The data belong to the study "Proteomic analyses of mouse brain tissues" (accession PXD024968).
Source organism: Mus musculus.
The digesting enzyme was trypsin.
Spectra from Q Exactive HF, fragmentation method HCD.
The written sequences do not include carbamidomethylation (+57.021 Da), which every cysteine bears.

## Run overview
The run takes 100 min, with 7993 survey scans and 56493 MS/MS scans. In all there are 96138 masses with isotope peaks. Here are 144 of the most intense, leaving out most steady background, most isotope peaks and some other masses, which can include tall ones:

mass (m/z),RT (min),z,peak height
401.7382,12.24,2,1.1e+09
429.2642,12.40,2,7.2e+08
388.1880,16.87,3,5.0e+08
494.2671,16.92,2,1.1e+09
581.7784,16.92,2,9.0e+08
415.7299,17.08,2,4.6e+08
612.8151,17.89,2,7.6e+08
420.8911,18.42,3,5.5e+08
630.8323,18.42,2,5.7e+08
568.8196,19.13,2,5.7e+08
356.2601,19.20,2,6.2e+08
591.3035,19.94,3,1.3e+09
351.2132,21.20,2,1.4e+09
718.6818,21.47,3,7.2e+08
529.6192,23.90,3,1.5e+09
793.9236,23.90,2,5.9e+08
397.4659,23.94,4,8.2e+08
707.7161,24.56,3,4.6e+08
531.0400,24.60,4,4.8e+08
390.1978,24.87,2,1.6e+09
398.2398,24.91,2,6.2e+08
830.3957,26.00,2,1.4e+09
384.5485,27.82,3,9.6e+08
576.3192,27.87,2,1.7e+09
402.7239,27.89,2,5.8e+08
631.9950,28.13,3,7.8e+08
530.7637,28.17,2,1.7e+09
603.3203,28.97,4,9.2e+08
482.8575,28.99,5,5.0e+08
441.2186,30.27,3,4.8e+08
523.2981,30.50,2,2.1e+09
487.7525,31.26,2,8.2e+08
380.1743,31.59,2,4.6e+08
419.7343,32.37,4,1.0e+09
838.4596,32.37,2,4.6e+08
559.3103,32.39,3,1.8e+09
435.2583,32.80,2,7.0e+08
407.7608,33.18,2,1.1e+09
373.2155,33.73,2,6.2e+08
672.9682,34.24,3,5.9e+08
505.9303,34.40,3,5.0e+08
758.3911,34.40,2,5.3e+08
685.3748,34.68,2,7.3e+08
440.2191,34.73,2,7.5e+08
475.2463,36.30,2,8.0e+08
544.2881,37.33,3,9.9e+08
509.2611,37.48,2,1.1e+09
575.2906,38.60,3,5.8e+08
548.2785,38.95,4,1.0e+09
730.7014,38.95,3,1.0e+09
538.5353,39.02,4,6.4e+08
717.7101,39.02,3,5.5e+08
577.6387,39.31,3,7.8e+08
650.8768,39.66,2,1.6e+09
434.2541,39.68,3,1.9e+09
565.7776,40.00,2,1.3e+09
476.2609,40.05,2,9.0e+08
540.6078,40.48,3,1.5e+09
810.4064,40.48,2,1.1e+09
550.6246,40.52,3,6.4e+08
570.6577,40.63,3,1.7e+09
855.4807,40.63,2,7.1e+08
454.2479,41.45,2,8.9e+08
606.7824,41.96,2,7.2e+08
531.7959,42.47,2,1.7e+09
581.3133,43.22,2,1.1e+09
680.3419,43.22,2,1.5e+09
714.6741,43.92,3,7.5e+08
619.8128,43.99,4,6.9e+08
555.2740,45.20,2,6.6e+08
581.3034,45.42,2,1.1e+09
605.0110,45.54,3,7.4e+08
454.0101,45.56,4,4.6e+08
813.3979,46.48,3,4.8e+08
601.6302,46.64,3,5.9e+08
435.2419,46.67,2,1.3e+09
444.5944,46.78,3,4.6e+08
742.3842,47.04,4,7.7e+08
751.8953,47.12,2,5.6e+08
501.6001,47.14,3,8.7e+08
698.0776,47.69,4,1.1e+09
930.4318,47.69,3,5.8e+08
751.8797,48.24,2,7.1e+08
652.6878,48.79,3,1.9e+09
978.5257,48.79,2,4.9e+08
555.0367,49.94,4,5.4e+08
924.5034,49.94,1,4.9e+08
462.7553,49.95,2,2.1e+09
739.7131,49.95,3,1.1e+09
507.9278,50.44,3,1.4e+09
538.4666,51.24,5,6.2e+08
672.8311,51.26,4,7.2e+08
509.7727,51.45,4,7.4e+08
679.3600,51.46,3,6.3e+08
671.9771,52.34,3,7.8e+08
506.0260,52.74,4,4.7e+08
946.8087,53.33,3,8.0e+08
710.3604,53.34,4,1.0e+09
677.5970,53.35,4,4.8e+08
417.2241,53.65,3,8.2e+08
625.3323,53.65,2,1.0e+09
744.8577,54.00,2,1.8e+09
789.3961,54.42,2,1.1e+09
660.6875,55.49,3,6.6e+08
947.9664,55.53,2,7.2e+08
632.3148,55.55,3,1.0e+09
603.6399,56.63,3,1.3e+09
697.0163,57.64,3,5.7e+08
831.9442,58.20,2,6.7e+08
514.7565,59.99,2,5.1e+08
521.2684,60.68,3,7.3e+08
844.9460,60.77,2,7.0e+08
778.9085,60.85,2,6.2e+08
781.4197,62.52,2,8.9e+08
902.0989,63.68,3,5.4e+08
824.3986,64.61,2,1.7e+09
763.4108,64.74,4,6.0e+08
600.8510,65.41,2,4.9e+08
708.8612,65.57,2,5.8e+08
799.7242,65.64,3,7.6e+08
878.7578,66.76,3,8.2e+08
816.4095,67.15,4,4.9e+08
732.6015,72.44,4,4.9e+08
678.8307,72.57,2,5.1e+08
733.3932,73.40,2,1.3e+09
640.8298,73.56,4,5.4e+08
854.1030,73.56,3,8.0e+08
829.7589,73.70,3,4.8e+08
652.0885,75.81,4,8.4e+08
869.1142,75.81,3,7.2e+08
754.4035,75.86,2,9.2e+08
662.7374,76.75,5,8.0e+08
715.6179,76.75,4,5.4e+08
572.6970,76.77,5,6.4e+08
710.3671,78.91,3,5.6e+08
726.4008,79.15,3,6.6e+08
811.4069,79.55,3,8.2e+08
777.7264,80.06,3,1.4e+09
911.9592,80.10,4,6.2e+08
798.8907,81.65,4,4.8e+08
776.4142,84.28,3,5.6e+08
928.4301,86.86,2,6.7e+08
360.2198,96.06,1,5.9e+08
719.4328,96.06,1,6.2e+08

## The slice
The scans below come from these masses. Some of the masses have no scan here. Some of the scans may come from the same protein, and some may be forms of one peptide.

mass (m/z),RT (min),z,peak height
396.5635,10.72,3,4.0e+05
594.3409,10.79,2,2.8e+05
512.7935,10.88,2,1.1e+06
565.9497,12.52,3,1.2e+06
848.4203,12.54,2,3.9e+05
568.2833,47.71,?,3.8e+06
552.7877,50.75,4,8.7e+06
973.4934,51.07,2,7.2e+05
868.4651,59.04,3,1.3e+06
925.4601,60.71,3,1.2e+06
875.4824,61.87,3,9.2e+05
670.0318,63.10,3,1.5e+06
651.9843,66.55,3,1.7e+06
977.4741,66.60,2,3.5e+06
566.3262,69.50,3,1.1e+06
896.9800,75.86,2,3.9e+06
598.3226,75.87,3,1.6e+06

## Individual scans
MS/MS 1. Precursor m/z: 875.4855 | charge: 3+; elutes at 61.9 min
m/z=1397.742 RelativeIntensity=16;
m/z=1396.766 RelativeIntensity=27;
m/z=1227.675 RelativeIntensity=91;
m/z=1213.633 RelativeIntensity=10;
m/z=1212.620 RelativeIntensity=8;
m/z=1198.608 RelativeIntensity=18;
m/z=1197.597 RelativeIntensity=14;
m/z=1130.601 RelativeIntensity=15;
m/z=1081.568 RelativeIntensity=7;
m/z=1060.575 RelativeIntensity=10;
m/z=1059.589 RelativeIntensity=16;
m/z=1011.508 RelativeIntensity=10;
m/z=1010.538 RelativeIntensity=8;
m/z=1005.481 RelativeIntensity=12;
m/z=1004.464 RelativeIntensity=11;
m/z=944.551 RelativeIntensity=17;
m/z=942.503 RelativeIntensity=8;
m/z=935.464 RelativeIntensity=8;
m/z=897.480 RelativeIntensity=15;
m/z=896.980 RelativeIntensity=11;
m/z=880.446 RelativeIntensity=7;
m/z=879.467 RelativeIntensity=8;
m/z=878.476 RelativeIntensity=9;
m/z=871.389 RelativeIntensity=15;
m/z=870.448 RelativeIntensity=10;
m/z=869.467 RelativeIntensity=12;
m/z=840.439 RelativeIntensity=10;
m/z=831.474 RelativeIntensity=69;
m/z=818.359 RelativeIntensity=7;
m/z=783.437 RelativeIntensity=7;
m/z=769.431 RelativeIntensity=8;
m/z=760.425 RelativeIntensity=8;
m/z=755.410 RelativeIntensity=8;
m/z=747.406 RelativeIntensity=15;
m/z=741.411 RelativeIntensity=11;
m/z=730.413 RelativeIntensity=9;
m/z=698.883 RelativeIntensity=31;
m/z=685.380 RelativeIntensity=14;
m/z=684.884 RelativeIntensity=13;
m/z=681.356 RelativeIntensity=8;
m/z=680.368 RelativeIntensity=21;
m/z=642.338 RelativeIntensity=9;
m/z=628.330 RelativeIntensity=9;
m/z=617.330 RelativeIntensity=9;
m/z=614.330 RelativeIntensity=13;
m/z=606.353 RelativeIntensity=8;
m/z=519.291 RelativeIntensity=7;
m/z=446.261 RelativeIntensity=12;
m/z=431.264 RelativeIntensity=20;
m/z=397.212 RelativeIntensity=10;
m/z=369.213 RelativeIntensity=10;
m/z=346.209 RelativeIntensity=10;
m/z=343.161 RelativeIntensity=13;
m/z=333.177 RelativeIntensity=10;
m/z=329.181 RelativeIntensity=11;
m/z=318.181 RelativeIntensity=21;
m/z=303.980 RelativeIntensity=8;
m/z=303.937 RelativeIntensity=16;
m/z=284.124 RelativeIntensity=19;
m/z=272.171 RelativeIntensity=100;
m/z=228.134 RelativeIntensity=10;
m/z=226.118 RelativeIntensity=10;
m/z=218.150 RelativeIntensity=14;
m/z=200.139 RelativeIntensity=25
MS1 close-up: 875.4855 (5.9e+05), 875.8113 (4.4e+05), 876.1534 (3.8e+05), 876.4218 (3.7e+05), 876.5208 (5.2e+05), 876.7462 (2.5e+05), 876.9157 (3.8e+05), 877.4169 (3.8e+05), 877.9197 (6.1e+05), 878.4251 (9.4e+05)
Likeliest peptide: AKGEEILHKYNLPADLPQFIQAK isolated at M+1
Confidence: 99%
Other contenders: n/a
Protein: Nebulin (Neb, A0A571BF58)
Peak identities:
ion	m/z
y2	218.15
y3	346.21
y5	606.35
y7	831.47
y8	944.55
y9	1059.59
y10	1130.60
y11	1227.68
y11++	614.33
b2	200.14
b6	628.33
b7	741.41
b8	878.48
b11++	642.34
b12	1396.77
b12++	698.88
b13++	747.41
b15++	840.44
b16++	896.98
y3-NH3	329.18
prec-NH3+++	869.47
internal PQ	226.12
internal NL	228.13
internal PAD	284.12
internal KYNL	519.29
b16++ isotope	897.48

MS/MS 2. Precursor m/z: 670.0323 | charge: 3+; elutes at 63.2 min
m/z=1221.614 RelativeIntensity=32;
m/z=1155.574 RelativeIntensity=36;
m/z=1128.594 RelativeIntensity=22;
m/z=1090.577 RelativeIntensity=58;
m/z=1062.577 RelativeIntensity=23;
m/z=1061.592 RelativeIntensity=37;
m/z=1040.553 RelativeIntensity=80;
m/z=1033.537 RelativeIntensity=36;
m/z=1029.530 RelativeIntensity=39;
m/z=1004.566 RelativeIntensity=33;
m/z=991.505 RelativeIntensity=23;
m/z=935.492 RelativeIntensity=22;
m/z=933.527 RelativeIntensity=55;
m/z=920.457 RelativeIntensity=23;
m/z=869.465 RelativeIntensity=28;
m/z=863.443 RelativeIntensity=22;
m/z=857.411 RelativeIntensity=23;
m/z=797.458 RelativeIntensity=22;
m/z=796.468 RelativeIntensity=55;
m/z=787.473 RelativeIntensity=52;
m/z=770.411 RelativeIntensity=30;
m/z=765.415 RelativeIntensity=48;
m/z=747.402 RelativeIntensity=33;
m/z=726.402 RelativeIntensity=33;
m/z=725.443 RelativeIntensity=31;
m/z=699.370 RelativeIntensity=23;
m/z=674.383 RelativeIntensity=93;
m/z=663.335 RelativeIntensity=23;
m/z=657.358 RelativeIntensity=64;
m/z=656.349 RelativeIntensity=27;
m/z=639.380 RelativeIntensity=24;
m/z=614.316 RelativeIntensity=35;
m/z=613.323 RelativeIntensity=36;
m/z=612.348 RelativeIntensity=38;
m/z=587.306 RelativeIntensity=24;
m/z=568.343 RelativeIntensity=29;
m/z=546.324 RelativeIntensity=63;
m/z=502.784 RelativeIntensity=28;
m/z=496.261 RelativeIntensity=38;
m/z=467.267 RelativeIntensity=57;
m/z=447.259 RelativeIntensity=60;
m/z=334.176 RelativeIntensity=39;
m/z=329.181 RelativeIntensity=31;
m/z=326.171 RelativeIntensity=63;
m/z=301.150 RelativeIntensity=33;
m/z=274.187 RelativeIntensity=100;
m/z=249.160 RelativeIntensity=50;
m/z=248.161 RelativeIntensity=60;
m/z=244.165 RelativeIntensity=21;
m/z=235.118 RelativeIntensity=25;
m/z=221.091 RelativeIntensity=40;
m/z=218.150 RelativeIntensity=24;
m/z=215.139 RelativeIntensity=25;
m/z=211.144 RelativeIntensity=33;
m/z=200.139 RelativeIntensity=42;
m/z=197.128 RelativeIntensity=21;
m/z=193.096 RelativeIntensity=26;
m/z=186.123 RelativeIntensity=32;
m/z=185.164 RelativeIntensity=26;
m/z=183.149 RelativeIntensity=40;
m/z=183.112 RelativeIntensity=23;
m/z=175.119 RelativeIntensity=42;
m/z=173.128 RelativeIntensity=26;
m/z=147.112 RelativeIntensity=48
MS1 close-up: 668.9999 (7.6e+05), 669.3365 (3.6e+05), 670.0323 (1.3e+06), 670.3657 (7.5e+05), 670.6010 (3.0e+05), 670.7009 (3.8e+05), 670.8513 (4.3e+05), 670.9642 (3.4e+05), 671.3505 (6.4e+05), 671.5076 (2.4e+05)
Likeliest peptide: SKTIYTAPLDMIQVTQAK
Confidence: 99%
Other contenders: n/a
Protein: Nebulin (Neb, A0A571BF58)
Peak identities:
ion	m/z
y1	147.11
y2	218.15
y4	447.26
y5	546.32
y6	674.38
y7	787.47
y9	1033.54
b7	765.42
b10	1090.58
b11	1221.61
y2-H2O	200.14
y3-NH3	329.18
y6-NH3	657.36
y10-H2O	1128.59
y13-H2O++	699.37
b7-H2O	747.40
a10	1062.58
internal TQA	301.15
internal PLD	326.17

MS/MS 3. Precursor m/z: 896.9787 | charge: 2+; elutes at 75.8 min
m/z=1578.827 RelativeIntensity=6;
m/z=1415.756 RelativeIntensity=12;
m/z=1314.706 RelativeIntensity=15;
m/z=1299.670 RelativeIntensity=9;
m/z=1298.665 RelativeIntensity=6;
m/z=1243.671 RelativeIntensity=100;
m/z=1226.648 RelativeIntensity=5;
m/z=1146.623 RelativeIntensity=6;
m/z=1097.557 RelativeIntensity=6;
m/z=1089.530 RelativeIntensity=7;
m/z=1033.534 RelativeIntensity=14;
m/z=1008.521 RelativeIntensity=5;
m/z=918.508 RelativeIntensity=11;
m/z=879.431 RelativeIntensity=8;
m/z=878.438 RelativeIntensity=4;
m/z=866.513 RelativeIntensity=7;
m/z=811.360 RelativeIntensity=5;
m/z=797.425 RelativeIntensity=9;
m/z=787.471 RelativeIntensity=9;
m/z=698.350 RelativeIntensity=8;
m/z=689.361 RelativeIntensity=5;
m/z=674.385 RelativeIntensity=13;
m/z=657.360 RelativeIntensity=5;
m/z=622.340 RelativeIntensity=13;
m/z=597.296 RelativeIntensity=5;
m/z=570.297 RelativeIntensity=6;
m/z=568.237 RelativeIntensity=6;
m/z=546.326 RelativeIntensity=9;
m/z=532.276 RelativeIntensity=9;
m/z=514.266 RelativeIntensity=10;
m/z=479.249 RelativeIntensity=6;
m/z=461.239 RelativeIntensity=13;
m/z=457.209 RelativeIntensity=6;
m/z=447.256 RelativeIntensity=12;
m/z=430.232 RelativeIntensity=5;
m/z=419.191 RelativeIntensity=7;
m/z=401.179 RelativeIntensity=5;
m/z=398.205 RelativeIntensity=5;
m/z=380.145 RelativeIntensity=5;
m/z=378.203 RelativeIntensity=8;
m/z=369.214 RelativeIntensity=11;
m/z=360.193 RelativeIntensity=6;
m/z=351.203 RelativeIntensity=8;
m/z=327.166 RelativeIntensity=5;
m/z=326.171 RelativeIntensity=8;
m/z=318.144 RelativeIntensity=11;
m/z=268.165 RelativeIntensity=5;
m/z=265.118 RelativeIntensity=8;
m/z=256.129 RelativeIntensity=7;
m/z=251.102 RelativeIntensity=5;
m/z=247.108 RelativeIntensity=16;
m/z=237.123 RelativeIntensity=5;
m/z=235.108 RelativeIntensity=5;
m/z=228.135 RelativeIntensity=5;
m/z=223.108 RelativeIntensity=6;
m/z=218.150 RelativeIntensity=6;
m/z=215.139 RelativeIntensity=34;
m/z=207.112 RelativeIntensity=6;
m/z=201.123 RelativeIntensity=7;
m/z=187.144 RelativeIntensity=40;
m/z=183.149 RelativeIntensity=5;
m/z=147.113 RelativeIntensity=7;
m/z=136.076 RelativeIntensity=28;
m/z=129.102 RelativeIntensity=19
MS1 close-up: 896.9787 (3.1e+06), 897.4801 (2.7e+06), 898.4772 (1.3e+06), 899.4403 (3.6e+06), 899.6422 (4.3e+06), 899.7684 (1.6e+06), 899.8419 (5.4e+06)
Against scan 2, the neutral mass is about 215.13 Da lighter. Shared peaks include that scan's y1, y2, y4, y5, y6, y7 and y9.
Likeliest peptide: TIYTAPLDMIQVTQAK
Confidence: 99%
Other contenders: n/a
Protein: Nebulin (Neb, A0A571BF58)
Peak identities:
ion	m/z
y1	147.11
y2	218.15
y4	447.26
y5	546.33
y6	674.39
y7	787.47
y8	918.51
y9	1033.53
y10	1146.62
y11	1243.67
y11++	622.34
y12	1314.71
y13	1415.76
y14	1578.83
b2	215.14
b3	378.20
b4	479.25
y1-H2O	129.10
y2-NH3	201.12
y4-NH3	430.23
y6-NH3	657.36
y11-NH3	1226.65
b3-H2O	360.19
b4-H2O	461.24
b5-H2O	532.28
a2	187.14
internal QV	228.14
internal YT-CO	237.12
internal YT-H2O	247.11
internal YT	265.12
internal PLD	326.17
internal PLDM	457.21
internal PLDMI	570.30
internal PLDMIQ	698.35
imm. Y	136.08

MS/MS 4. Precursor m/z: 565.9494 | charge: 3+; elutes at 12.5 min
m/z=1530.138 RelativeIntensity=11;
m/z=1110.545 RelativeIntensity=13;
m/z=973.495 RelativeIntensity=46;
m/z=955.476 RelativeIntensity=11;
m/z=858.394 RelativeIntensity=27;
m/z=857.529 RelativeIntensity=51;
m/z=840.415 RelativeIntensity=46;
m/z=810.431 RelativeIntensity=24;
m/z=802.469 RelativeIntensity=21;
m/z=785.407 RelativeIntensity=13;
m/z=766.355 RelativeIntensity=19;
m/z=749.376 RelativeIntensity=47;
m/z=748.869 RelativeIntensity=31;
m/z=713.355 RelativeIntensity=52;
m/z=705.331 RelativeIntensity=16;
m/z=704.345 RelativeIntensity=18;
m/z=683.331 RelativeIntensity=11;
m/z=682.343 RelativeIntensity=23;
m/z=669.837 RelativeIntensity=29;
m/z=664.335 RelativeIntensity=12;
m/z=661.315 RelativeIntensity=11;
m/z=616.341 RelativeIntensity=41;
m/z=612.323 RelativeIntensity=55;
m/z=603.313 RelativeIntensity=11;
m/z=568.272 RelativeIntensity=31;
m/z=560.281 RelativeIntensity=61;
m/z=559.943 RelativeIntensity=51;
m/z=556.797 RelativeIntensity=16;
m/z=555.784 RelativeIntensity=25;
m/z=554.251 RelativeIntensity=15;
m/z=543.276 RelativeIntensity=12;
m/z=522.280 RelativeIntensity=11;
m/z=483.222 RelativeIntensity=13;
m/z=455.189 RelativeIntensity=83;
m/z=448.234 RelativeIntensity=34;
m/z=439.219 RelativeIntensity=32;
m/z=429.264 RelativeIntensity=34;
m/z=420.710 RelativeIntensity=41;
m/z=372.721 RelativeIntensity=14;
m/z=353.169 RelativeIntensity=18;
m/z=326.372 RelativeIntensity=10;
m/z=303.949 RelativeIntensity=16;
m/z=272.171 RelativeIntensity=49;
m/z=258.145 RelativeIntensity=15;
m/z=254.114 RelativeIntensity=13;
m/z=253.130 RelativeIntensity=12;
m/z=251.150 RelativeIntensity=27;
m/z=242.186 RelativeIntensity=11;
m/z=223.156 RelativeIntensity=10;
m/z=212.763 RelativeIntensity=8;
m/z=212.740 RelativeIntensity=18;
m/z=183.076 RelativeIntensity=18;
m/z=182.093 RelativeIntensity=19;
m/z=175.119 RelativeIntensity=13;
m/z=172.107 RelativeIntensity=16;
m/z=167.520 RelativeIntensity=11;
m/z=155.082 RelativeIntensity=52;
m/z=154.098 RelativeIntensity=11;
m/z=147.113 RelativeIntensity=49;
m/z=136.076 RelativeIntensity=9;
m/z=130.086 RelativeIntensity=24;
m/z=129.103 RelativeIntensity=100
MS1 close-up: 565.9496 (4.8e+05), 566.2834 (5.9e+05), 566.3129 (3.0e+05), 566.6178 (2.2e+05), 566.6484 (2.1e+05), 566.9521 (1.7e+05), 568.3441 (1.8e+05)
Likeliest peptide: QAASDIHYKKDYEK
Confidence: 99%
Other contenders: n/a
Protein: Nebulin (Neb, A0A571BF58)
Peak identities:
ion	m/z
y1	147.11
y3	439.22
y4	554.25
y5	682.34
y6	810.43
y7	973.50
y8	1110.55
y8++	555.78
y9++	612.32
y10++	669.84
y11++	713.36
y12++	748.87
y1-H2O	129.10
y1-NH3	130.09
y2-H2O	258.15
y5-H2O	664.34
y7-H2O	955.48
y9-H2O++	603.31
y10-NH3++	661.32
y11-H2O++	704.35
b2-H2O	182.09
b2-NH3	183.08
b3-H2O	253.13
b3-NH3	254.11
b5-H2O	455.19
b6-H2O	568.27
b7-H2O	705.33
b7-H2O++	353.17
b13-H2O++	766.36
a2	172.11
prec-H2O+++	559.94
prec-NH3+++	560.28
internal IH-CO	223.16
internal IH	251.15
imm. Y	136.08
y12++ isotope	749.38

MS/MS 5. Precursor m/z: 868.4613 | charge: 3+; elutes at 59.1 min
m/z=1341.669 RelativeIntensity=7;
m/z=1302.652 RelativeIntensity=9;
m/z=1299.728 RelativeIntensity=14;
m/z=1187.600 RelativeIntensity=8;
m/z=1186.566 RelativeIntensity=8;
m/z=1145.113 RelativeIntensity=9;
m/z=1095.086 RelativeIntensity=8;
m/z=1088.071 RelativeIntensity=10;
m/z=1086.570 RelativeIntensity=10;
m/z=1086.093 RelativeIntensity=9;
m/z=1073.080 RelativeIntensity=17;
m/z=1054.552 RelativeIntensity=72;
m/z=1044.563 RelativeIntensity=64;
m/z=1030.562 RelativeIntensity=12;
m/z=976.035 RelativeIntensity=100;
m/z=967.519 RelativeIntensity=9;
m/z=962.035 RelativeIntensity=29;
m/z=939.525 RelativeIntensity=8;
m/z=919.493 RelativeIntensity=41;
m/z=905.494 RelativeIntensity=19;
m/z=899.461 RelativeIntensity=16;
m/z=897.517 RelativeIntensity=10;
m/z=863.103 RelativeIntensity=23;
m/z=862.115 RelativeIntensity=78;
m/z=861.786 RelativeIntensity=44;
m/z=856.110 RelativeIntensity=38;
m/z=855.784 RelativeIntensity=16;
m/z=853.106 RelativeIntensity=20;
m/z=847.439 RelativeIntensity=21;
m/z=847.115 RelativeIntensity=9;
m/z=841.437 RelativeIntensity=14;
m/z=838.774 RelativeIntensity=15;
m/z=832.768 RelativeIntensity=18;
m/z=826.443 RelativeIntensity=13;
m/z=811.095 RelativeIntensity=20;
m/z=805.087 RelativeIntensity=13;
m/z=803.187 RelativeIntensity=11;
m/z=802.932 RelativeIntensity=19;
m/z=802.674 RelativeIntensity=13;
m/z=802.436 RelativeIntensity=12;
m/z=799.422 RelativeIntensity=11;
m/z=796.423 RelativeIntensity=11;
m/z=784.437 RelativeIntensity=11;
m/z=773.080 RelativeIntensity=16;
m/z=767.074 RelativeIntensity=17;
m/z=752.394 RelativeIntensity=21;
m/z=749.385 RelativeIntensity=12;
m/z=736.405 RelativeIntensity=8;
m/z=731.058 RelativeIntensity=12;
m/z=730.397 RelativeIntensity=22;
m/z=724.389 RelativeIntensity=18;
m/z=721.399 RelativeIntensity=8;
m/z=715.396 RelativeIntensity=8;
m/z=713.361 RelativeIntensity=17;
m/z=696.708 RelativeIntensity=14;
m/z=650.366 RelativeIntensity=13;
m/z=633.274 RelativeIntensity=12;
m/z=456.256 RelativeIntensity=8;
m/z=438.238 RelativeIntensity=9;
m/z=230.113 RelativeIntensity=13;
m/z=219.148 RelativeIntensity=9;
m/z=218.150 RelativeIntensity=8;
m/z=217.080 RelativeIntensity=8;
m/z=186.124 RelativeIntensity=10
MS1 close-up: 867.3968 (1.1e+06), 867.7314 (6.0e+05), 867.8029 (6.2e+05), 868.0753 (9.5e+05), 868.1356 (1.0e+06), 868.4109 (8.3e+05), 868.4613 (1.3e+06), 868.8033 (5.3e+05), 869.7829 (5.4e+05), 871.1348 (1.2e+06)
Likeliest peptide: unassigned

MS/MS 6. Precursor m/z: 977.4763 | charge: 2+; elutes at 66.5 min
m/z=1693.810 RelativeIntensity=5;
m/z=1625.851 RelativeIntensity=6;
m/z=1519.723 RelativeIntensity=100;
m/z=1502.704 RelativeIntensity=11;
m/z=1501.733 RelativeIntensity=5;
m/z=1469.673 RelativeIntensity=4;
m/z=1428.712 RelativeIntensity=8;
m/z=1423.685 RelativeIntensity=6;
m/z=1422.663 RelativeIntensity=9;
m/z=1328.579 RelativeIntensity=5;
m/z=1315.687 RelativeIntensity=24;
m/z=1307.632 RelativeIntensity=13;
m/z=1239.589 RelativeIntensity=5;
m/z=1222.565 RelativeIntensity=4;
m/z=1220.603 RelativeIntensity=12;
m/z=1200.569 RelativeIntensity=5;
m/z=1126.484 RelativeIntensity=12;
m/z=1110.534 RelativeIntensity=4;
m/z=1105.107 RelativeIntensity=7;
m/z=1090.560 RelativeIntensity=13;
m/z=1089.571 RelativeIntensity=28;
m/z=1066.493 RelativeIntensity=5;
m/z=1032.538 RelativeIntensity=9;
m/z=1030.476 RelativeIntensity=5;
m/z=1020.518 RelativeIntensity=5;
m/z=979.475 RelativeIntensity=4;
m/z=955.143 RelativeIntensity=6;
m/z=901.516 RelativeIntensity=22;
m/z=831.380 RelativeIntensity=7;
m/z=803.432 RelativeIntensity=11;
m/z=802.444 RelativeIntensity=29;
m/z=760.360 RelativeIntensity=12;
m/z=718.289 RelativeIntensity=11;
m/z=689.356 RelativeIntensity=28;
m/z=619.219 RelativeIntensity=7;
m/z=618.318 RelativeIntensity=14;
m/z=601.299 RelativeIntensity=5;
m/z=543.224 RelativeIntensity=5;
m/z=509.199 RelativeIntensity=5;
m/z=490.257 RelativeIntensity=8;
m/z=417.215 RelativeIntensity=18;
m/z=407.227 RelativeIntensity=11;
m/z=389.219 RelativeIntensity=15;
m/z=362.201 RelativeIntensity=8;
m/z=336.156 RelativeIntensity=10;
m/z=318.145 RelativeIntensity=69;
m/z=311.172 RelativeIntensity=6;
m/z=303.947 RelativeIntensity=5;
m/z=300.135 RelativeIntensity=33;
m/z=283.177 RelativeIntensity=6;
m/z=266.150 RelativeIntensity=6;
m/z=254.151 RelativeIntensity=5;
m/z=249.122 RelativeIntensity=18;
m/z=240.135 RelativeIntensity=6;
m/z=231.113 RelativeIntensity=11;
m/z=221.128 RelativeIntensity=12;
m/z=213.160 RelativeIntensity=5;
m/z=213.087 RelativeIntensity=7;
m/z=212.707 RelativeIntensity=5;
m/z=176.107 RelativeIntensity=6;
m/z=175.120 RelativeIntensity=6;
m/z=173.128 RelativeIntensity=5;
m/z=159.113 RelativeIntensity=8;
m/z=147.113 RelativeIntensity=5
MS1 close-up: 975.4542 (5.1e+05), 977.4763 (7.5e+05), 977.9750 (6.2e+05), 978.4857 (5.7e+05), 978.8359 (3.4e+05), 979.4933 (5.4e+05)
Likeliest peptide: FTSVPDSMGMVLAQQNTK
Confidence: 99%
Other contenders: n/a
Protein: Nebulin (Neb, A0A571BF58)
Peak identities:
ion	m/z
y1	147.11
y3	362.20
y4	490.26
y5	618.32
y6	689.36
y7	802.44
y8	901.52
y9	1032.54
y10	1089.57
y11	1220.60
y12	1307.63
y13	1422.66
y14	1519.72
y14++	760.36
b2	249.12
b3	336.16
y5-NH3	601.30
y14-H2O	1501.73
y14-NH3	1502.70
b2-H2O	231.11
b3-H2O	318.15
b4-H2O	417.22
a2	221.13
internal PD	213.09
internal VL	213.16
internal PDSMGM	619.22

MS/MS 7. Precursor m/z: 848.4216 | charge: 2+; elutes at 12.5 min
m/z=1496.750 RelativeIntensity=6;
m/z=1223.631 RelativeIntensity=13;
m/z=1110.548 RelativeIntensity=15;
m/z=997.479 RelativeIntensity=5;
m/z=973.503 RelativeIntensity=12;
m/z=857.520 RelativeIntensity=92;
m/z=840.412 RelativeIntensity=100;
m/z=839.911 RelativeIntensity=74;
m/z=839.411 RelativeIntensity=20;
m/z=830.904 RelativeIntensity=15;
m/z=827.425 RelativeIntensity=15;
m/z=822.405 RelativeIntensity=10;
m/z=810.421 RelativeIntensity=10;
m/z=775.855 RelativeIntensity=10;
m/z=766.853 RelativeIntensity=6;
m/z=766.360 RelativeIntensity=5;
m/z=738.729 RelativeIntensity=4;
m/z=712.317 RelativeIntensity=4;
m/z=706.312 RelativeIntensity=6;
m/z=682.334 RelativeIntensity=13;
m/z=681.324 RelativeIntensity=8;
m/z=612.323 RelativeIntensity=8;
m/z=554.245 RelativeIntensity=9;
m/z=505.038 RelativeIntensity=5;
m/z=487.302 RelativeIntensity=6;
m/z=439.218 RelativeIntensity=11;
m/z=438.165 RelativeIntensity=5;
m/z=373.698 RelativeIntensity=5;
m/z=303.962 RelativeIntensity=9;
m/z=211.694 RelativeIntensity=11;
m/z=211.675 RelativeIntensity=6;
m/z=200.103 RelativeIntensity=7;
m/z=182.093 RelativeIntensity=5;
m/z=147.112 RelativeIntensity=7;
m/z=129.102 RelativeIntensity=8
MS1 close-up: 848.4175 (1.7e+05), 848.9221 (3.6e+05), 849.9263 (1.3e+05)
Same neutral mass as scan 4, in a different charge state and at about the same time. The peaks in common include that scan's y1, y3, y4, y5, y6, y7, y8 and y9++.
Likeliest peptide: QAASDIHYKKDYEK
Confidence: 99%
Other contenders: n/a
Protein: Nebulin (Neb, A0A571BF58)
Peak identities:
ion	m/z
y1	147.11
y3	439.22
y4	554.25
y5	682.33
y6	810.42
y7	973.50
y8	1110.55
y9	1223.63
y9++	612.32
y12	1496.75
b2	200.10
y1-H2O	129.10
b2-H2O	182.09
b7-NH3	706.31
b9-NH3	997.48
b13-H2O++	766.36
b13-NH3++	766.85
prec-H2O++	839.41
prec-NH3++	839.91
prec-NH3++ isotope	840.41

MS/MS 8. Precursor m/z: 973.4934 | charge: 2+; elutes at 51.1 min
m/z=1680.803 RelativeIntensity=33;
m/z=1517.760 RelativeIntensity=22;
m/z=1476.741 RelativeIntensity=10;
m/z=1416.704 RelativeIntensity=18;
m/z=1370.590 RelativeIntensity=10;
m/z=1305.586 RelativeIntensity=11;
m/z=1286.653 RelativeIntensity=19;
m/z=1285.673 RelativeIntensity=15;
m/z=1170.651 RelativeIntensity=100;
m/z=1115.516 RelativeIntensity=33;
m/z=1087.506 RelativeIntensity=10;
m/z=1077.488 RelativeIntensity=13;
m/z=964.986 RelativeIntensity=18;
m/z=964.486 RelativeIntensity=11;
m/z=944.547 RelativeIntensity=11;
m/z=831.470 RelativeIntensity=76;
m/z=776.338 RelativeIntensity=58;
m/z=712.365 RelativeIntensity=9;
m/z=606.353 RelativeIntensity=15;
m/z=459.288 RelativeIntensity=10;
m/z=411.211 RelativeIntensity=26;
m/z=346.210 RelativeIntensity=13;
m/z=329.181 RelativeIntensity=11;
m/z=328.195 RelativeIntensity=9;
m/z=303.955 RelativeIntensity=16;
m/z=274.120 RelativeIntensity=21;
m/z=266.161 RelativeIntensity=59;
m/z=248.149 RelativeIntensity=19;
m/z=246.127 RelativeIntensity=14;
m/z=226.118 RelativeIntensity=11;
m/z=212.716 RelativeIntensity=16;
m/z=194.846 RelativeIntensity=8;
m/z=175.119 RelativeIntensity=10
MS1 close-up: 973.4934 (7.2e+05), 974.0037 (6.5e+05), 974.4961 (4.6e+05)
Likeliest peptide: HKYTMDPELPQFIQAK
Confidence: 99%
Other contenders: n/a
Protein: Nebulin (Neb, A0A571BF58)
Peak identities:
ion	m/z
y3	346.21
y4	459.29
y5	606.35
y7	831.47
y8	944.55
y10	1170.65
y11	1285.67
y12	1416.70
y13	1517.76
y14	1680.80
b2	266.16
b6	776.34
b9	1115.52
y3-H2O	328.20
y3-NH3	329.18
b2-H2O	248.15
b3-H2O	411.21
prec-H2O++	964.49
prec-NH3++	964.99
internal PQ	226.12
internal PELPQF	712.37

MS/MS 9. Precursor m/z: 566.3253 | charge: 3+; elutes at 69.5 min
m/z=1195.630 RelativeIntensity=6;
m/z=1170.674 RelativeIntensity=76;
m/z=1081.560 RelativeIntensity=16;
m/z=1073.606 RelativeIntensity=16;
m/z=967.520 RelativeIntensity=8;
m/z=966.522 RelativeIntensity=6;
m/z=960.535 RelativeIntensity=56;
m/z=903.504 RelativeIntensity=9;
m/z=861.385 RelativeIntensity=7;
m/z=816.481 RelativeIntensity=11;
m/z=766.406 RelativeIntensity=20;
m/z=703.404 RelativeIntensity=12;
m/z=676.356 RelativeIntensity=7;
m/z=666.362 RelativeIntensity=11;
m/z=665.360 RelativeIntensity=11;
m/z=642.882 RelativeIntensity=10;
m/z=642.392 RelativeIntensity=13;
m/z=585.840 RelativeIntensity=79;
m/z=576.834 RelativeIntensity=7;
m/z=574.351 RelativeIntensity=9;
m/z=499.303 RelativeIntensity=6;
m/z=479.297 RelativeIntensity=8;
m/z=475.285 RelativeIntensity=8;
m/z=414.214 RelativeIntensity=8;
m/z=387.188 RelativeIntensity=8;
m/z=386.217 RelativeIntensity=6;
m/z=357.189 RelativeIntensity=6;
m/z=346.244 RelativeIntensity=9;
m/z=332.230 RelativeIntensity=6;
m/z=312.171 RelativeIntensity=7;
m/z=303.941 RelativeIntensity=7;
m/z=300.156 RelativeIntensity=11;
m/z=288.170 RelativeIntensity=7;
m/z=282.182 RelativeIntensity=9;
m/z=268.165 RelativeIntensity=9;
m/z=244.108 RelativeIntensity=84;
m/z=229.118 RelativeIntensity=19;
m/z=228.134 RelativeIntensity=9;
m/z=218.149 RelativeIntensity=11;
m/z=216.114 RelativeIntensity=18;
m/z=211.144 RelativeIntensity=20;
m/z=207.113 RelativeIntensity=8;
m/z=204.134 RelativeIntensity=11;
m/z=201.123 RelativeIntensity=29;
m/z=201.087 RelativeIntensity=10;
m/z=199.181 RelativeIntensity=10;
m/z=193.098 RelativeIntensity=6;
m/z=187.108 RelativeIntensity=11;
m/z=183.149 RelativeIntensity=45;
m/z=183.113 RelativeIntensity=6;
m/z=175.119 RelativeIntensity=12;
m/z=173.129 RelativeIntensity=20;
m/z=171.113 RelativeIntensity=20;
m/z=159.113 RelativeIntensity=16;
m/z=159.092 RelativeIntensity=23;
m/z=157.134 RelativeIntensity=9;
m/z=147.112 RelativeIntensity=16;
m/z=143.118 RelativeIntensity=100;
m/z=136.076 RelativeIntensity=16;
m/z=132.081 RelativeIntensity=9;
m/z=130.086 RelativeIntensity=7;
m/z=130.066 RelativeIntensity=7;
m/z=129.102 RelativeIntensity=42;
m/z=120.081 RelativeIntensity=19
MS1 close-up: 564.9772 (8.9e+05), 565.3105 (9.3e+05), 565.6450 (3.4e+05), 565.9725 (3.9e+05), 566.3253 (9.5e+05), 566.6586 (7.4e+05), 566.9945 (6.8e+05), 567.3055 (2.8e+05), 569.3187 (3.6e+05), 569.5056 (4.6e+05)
Likeliest peptide: GIGWIPIGSLEVEKAK
Confidence: 99%
Other contenders: n/a
Protein: Nebulin (Neb, A0A571BF58)
Peak identities:
ion	m/z
y1	147.11
y2	218.15
y3	346.24
y4	475.29
y5	574.35
y6	703.40
y7	816.48
y8	903.50
y9	960.54
y10	1073.61
y11	1170.67
y11++	585.84
b2	171.11
b3	228.13
b4	414.21
y1-H2O	129.10
y1-NH3	130.09
y2-NH3	201.12
y11-H2O++	576.83
a2	143.12
a4	386.22
internal IP-CO	183.15
internal IP	211.14
internal GW-CO	216.11
internal EV	229.12
internal GW	244.11
internal PIG	268.17
internal IGW	357.19
internal GSLE	387.19
imm. W	159.09
Probably mixed in: LSVEALNSLTGEFKGK (3+, m/z 564.98): y2 204.13, y3 332.23, y4 479.30, y6 665.36, y7 766.41, y9 966.52

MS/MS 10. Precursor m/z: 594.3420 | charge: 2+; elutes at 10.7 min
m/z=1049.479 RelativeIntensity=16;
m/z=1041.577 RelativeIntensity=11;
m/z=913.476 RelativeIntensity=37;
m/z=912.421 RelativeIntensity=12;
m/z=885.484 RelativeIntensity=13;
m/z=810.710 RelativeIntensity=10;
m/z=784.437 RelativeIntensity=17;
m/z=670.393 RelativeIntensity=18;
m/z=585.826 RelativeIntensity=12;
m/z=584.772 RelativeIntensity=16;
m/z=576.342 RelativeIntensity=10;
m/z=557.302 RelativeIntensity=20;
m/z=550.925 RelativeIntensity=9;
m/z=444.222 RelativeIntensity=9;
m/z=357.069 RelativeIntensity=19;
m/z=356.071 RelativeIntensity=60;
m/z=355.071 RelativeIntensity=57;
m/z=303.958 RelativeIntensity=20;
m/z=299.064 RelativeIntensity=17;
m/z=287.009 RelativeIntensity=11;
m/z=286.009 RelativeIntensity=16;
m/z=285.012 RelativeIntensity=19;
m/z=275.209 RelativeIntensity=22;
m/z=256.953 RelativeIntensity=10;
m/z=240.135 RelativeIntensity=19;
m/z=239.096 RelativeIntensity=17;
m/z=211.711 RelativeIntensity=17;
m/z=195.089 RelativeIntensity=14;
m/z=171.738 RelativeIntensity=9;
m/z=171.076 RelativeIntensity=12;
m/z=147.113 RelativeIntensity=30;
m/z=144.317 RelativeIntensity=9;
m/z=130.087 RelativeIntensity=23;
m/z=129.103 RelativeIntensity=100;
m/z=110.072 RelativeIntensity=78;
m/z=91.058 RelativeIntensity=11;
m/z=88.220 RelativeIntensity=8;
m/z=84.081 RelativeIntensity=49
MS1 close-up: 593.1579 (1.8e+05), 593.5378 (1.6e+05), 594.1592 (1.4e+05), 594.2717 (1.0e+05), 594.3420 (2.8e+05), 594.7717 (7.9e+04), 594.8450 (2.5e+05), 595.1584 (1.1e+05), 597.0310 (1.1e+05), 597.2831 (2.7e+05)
Likeliest peptide: RASEILNEKK
Confidence: 99%
Other contenders: n/a
Protein: Nebulin (Neb, A0A571BF58)
Peak identities:
ion	m/z
y1	147.11
y2	275.21
b4	444.22
b5	557.30
b6	670.39
b7	784.44
b8	913.48
b9	1041.58
y1-H2O	129.10
y1-NH3	130.09
a8	885.48
prec-NH3++	585.83
imm. K-NH3	84.08

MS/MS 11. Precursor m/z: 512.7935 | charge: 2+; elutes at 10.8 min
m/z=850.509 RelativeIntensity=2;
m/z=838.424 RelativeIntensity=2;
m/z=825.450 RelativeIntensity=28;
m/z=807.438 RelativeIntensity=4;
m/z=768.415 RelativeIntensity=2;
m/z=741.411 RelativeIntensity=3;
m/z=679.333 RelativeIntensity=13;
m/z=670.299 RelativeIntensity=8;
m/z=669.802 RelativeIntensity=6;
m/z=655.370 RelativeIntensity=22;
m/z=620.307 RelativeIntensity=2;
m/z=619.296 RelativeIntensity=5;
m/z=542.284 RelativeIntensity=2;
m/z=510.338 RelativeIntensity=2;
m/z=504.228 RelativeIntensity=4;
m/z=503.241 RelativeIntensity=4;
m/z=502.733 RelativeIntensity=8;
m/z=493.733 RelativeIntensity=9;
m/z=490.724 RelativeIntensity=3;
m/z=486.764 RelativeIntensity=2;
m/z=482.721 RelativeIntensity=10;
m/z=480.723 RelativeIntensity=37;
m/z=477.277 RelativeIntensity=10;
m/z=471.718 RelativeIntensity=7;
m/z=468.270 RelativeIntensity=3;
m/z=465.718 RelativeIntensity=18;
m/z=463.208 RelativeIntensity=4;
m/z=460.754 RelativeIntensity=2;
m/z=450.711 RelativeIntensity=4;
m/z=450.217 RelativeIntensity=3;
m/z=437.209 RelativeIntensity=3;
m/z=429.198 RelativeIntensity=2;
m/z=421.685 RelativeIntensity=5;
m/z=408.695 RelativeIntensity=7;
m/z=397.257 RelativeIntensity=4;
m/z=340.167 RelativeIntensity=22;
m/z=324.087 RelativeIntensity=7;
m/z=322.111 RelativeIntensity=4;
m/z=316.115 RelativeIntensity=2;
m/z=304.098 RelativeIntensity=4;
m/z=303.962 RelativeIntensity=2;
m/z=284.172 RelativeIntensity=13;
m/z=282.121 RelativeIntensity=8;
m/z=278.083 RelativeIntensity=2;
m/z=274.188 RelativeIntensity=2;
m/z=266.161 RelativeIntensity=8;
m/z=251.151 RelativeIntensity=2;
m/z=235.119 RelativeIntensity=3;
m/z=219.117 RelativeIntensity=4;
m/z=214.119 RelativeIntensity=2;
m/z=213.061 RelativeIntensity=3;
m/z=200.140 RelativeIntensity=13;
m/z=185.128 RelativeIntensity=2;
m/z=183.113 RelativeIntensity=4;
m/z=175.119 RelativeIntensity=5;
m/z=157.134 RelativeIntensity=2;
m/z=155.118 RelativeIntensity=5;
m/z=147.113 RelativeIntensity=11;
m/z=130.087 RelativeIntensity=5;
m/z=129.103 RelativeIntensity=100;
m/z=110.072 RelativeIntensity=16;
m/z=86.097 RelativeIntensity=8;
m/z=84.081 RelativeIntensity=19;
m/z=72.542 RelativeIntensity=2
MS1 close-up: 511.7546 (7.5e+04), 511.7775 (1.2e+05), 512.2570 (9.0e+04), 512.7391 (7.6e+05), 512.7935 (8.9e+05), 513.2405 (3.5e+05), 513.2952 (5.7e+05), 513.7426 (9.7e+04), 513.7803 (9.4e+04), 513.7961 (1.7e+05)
Likeliest peptide: AKGEEILHK
Confidence: 99%
Other contenders: n/a
Protein: Nebulin (Neb, A0A571BF58)
Peak identities:
ion	m/z
y1	147.11
y2	284.17
y3	397.26
y4	510.34
y6	768.42
y7	825.45
y8++	477.28
b2	200.14
b7	741.41
y1-H2O	129.10
y1-NH3	130.09
y2-H2O	266.16
y7-H2O	807.44
y8-H2O++	468.27
b2-NH3	183.11
internal GEE	316.12
internal GEEI	429.20
imm. K-NH3	84.08
imm. L/I	86.10
imm. H	110.07

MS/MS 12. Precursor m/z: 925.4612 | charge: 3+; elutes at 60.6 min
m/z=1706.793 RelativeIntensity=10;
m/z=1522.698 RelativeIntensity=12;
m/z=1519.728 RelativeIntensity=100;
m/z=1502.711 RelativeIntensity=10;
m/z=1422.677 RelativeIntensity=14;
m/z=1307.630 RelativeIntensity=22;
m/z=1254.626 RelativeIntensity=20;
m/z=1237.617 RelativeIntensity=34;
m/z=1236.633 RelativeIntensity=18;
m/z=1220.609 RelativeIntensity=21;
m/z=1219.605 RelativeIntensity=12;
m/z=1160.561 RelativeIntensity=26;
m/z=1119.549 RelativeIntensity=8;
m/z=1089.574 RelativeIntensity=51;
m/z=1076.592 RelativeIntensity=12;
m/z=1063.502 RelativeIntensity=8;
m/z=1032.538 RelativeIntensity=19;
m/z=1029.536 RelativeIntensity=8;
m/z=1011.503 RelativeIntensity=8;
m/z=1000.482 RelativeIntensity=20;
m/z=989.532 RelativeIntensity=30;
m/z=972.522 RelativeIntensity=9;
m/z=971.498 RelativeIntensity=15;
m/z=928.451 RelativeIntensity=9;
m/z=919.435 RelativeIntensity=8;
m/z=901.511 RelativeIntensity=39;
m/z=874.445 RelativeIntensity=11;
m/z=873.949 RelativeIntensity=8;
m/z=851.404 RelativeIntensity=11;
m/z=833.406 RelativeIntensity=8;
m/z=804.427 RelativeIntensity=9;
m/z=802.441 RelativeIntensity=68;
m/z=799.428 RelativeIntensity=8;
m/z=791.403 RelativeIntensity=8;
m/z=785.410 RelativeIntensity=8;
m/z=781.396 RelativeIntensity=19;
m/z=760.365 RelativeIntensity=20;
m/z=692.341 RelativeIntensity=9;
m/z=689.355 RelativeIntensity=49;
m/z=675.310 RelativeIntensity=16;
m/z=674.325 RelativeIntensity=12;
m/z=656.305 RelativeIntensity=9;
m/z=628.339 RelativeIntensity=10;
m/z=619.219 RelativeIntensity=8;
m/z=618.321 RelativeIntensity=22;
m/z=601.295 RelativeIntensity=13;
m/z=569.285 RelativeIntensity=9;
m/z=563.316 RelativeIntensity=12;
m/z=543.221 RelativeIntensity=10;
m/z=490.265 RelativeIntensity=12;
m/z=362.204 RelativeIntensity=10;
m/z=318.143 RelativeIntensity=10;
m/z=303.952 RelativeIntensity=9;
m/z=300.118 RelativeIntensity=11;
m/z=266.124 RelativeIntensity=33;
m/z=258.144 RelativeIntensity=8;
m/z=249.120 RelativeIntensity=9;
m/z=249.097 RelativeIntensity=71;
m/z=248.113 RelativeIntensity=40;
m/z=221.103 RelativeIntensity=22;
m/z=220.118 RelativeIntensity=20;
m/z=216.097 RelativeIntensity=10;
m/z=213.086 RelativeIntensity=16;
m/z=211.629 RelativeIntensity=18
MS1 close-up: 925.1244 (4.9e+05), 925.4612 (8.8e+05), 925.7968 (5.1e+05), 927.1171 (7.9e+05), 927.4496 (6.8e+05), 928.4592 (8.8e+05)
Likeliest peptide: QHPDTIKFTSVPDSMGMVLAQQNTK isolated at M+1
Confidence: 99%
Other contenders: n/a
Protein: Nebulin (Neb, A0A571BF58)
Peak identities:
ion	m/z
y3	362.20
y4	490.27
y5	618.32
y6	689.36
y7	802.44
y8	901.51
y9	1032.54
y10	1089.57
y11	1220.61
y12	1307.63
y13	1422.68
y14	1519.73
y14++	760.37
b2	266.12
b6	692.34
y5-NH3	601.30
y7-NH3	785.41
y14-NH3	1502.71
b2-H2O	248.11
b2-NH3	249.10
b6-H2O	674.33
b6-NH3	675.31
b10-H2O++	569.29
b11-H2O	1236.63
b11-NH3	1237.62
internal PD	213.09
internal NT	216.10
internal PDS	300.12
internal PDSMGM	619.22

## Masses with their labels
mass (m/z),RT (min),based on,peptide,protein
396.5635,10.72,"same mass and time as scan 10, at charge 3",RASEILNEKK,Neb
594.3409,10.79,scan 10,RASEILNEKK,Neb
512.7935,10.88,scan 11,AKGEEILHK,Neb
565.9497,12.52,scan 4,QAASDIHYKKDYEK,Neb
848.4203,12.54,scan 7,QAASDIHYKKDYEK,Neb
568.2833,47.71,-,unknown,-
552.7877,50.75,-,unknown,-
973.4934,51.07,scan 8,HKYTMDPELPQFIQAK,Neb
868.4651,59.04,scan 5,unknown,-
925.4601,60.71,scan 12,QHPDTIKFTSVPDSMGMVLAQQNTK isolated at M+1,Neb
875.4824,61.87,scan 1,AKGEEILHKYNLPADLPQFIQAK isolated at M+1,Neb
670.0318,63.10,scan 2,SKTIYTAPLDMIQVTQAK,Neb
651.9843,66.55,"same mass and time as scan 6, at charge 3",FTSVPDSMGMVLAQQNTK,Neb
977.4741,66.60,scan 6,FTSVPDSMGMVLAQQNTK,Neb
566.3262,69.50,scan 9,GIGWIPIGSLEVEKAK,Neb
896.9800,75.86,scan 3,TIYTAPLDMIQVTQAK,Neb
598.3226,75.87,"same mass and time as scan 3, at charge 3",TIYTAPLDMIQVTQAK,Neb

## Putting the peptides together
- Scans 1, 2, 3, 4, 6, 7, 8, 9, 10, 11 and 12: 10 peptides of Nebulin (Neb, A0A571BF58). These scans cover residues 884-901, 969-978, 1014-1036, 1076-1089, 1441-1456, 1469-1493 and 1509-1524 of its 7523 residues.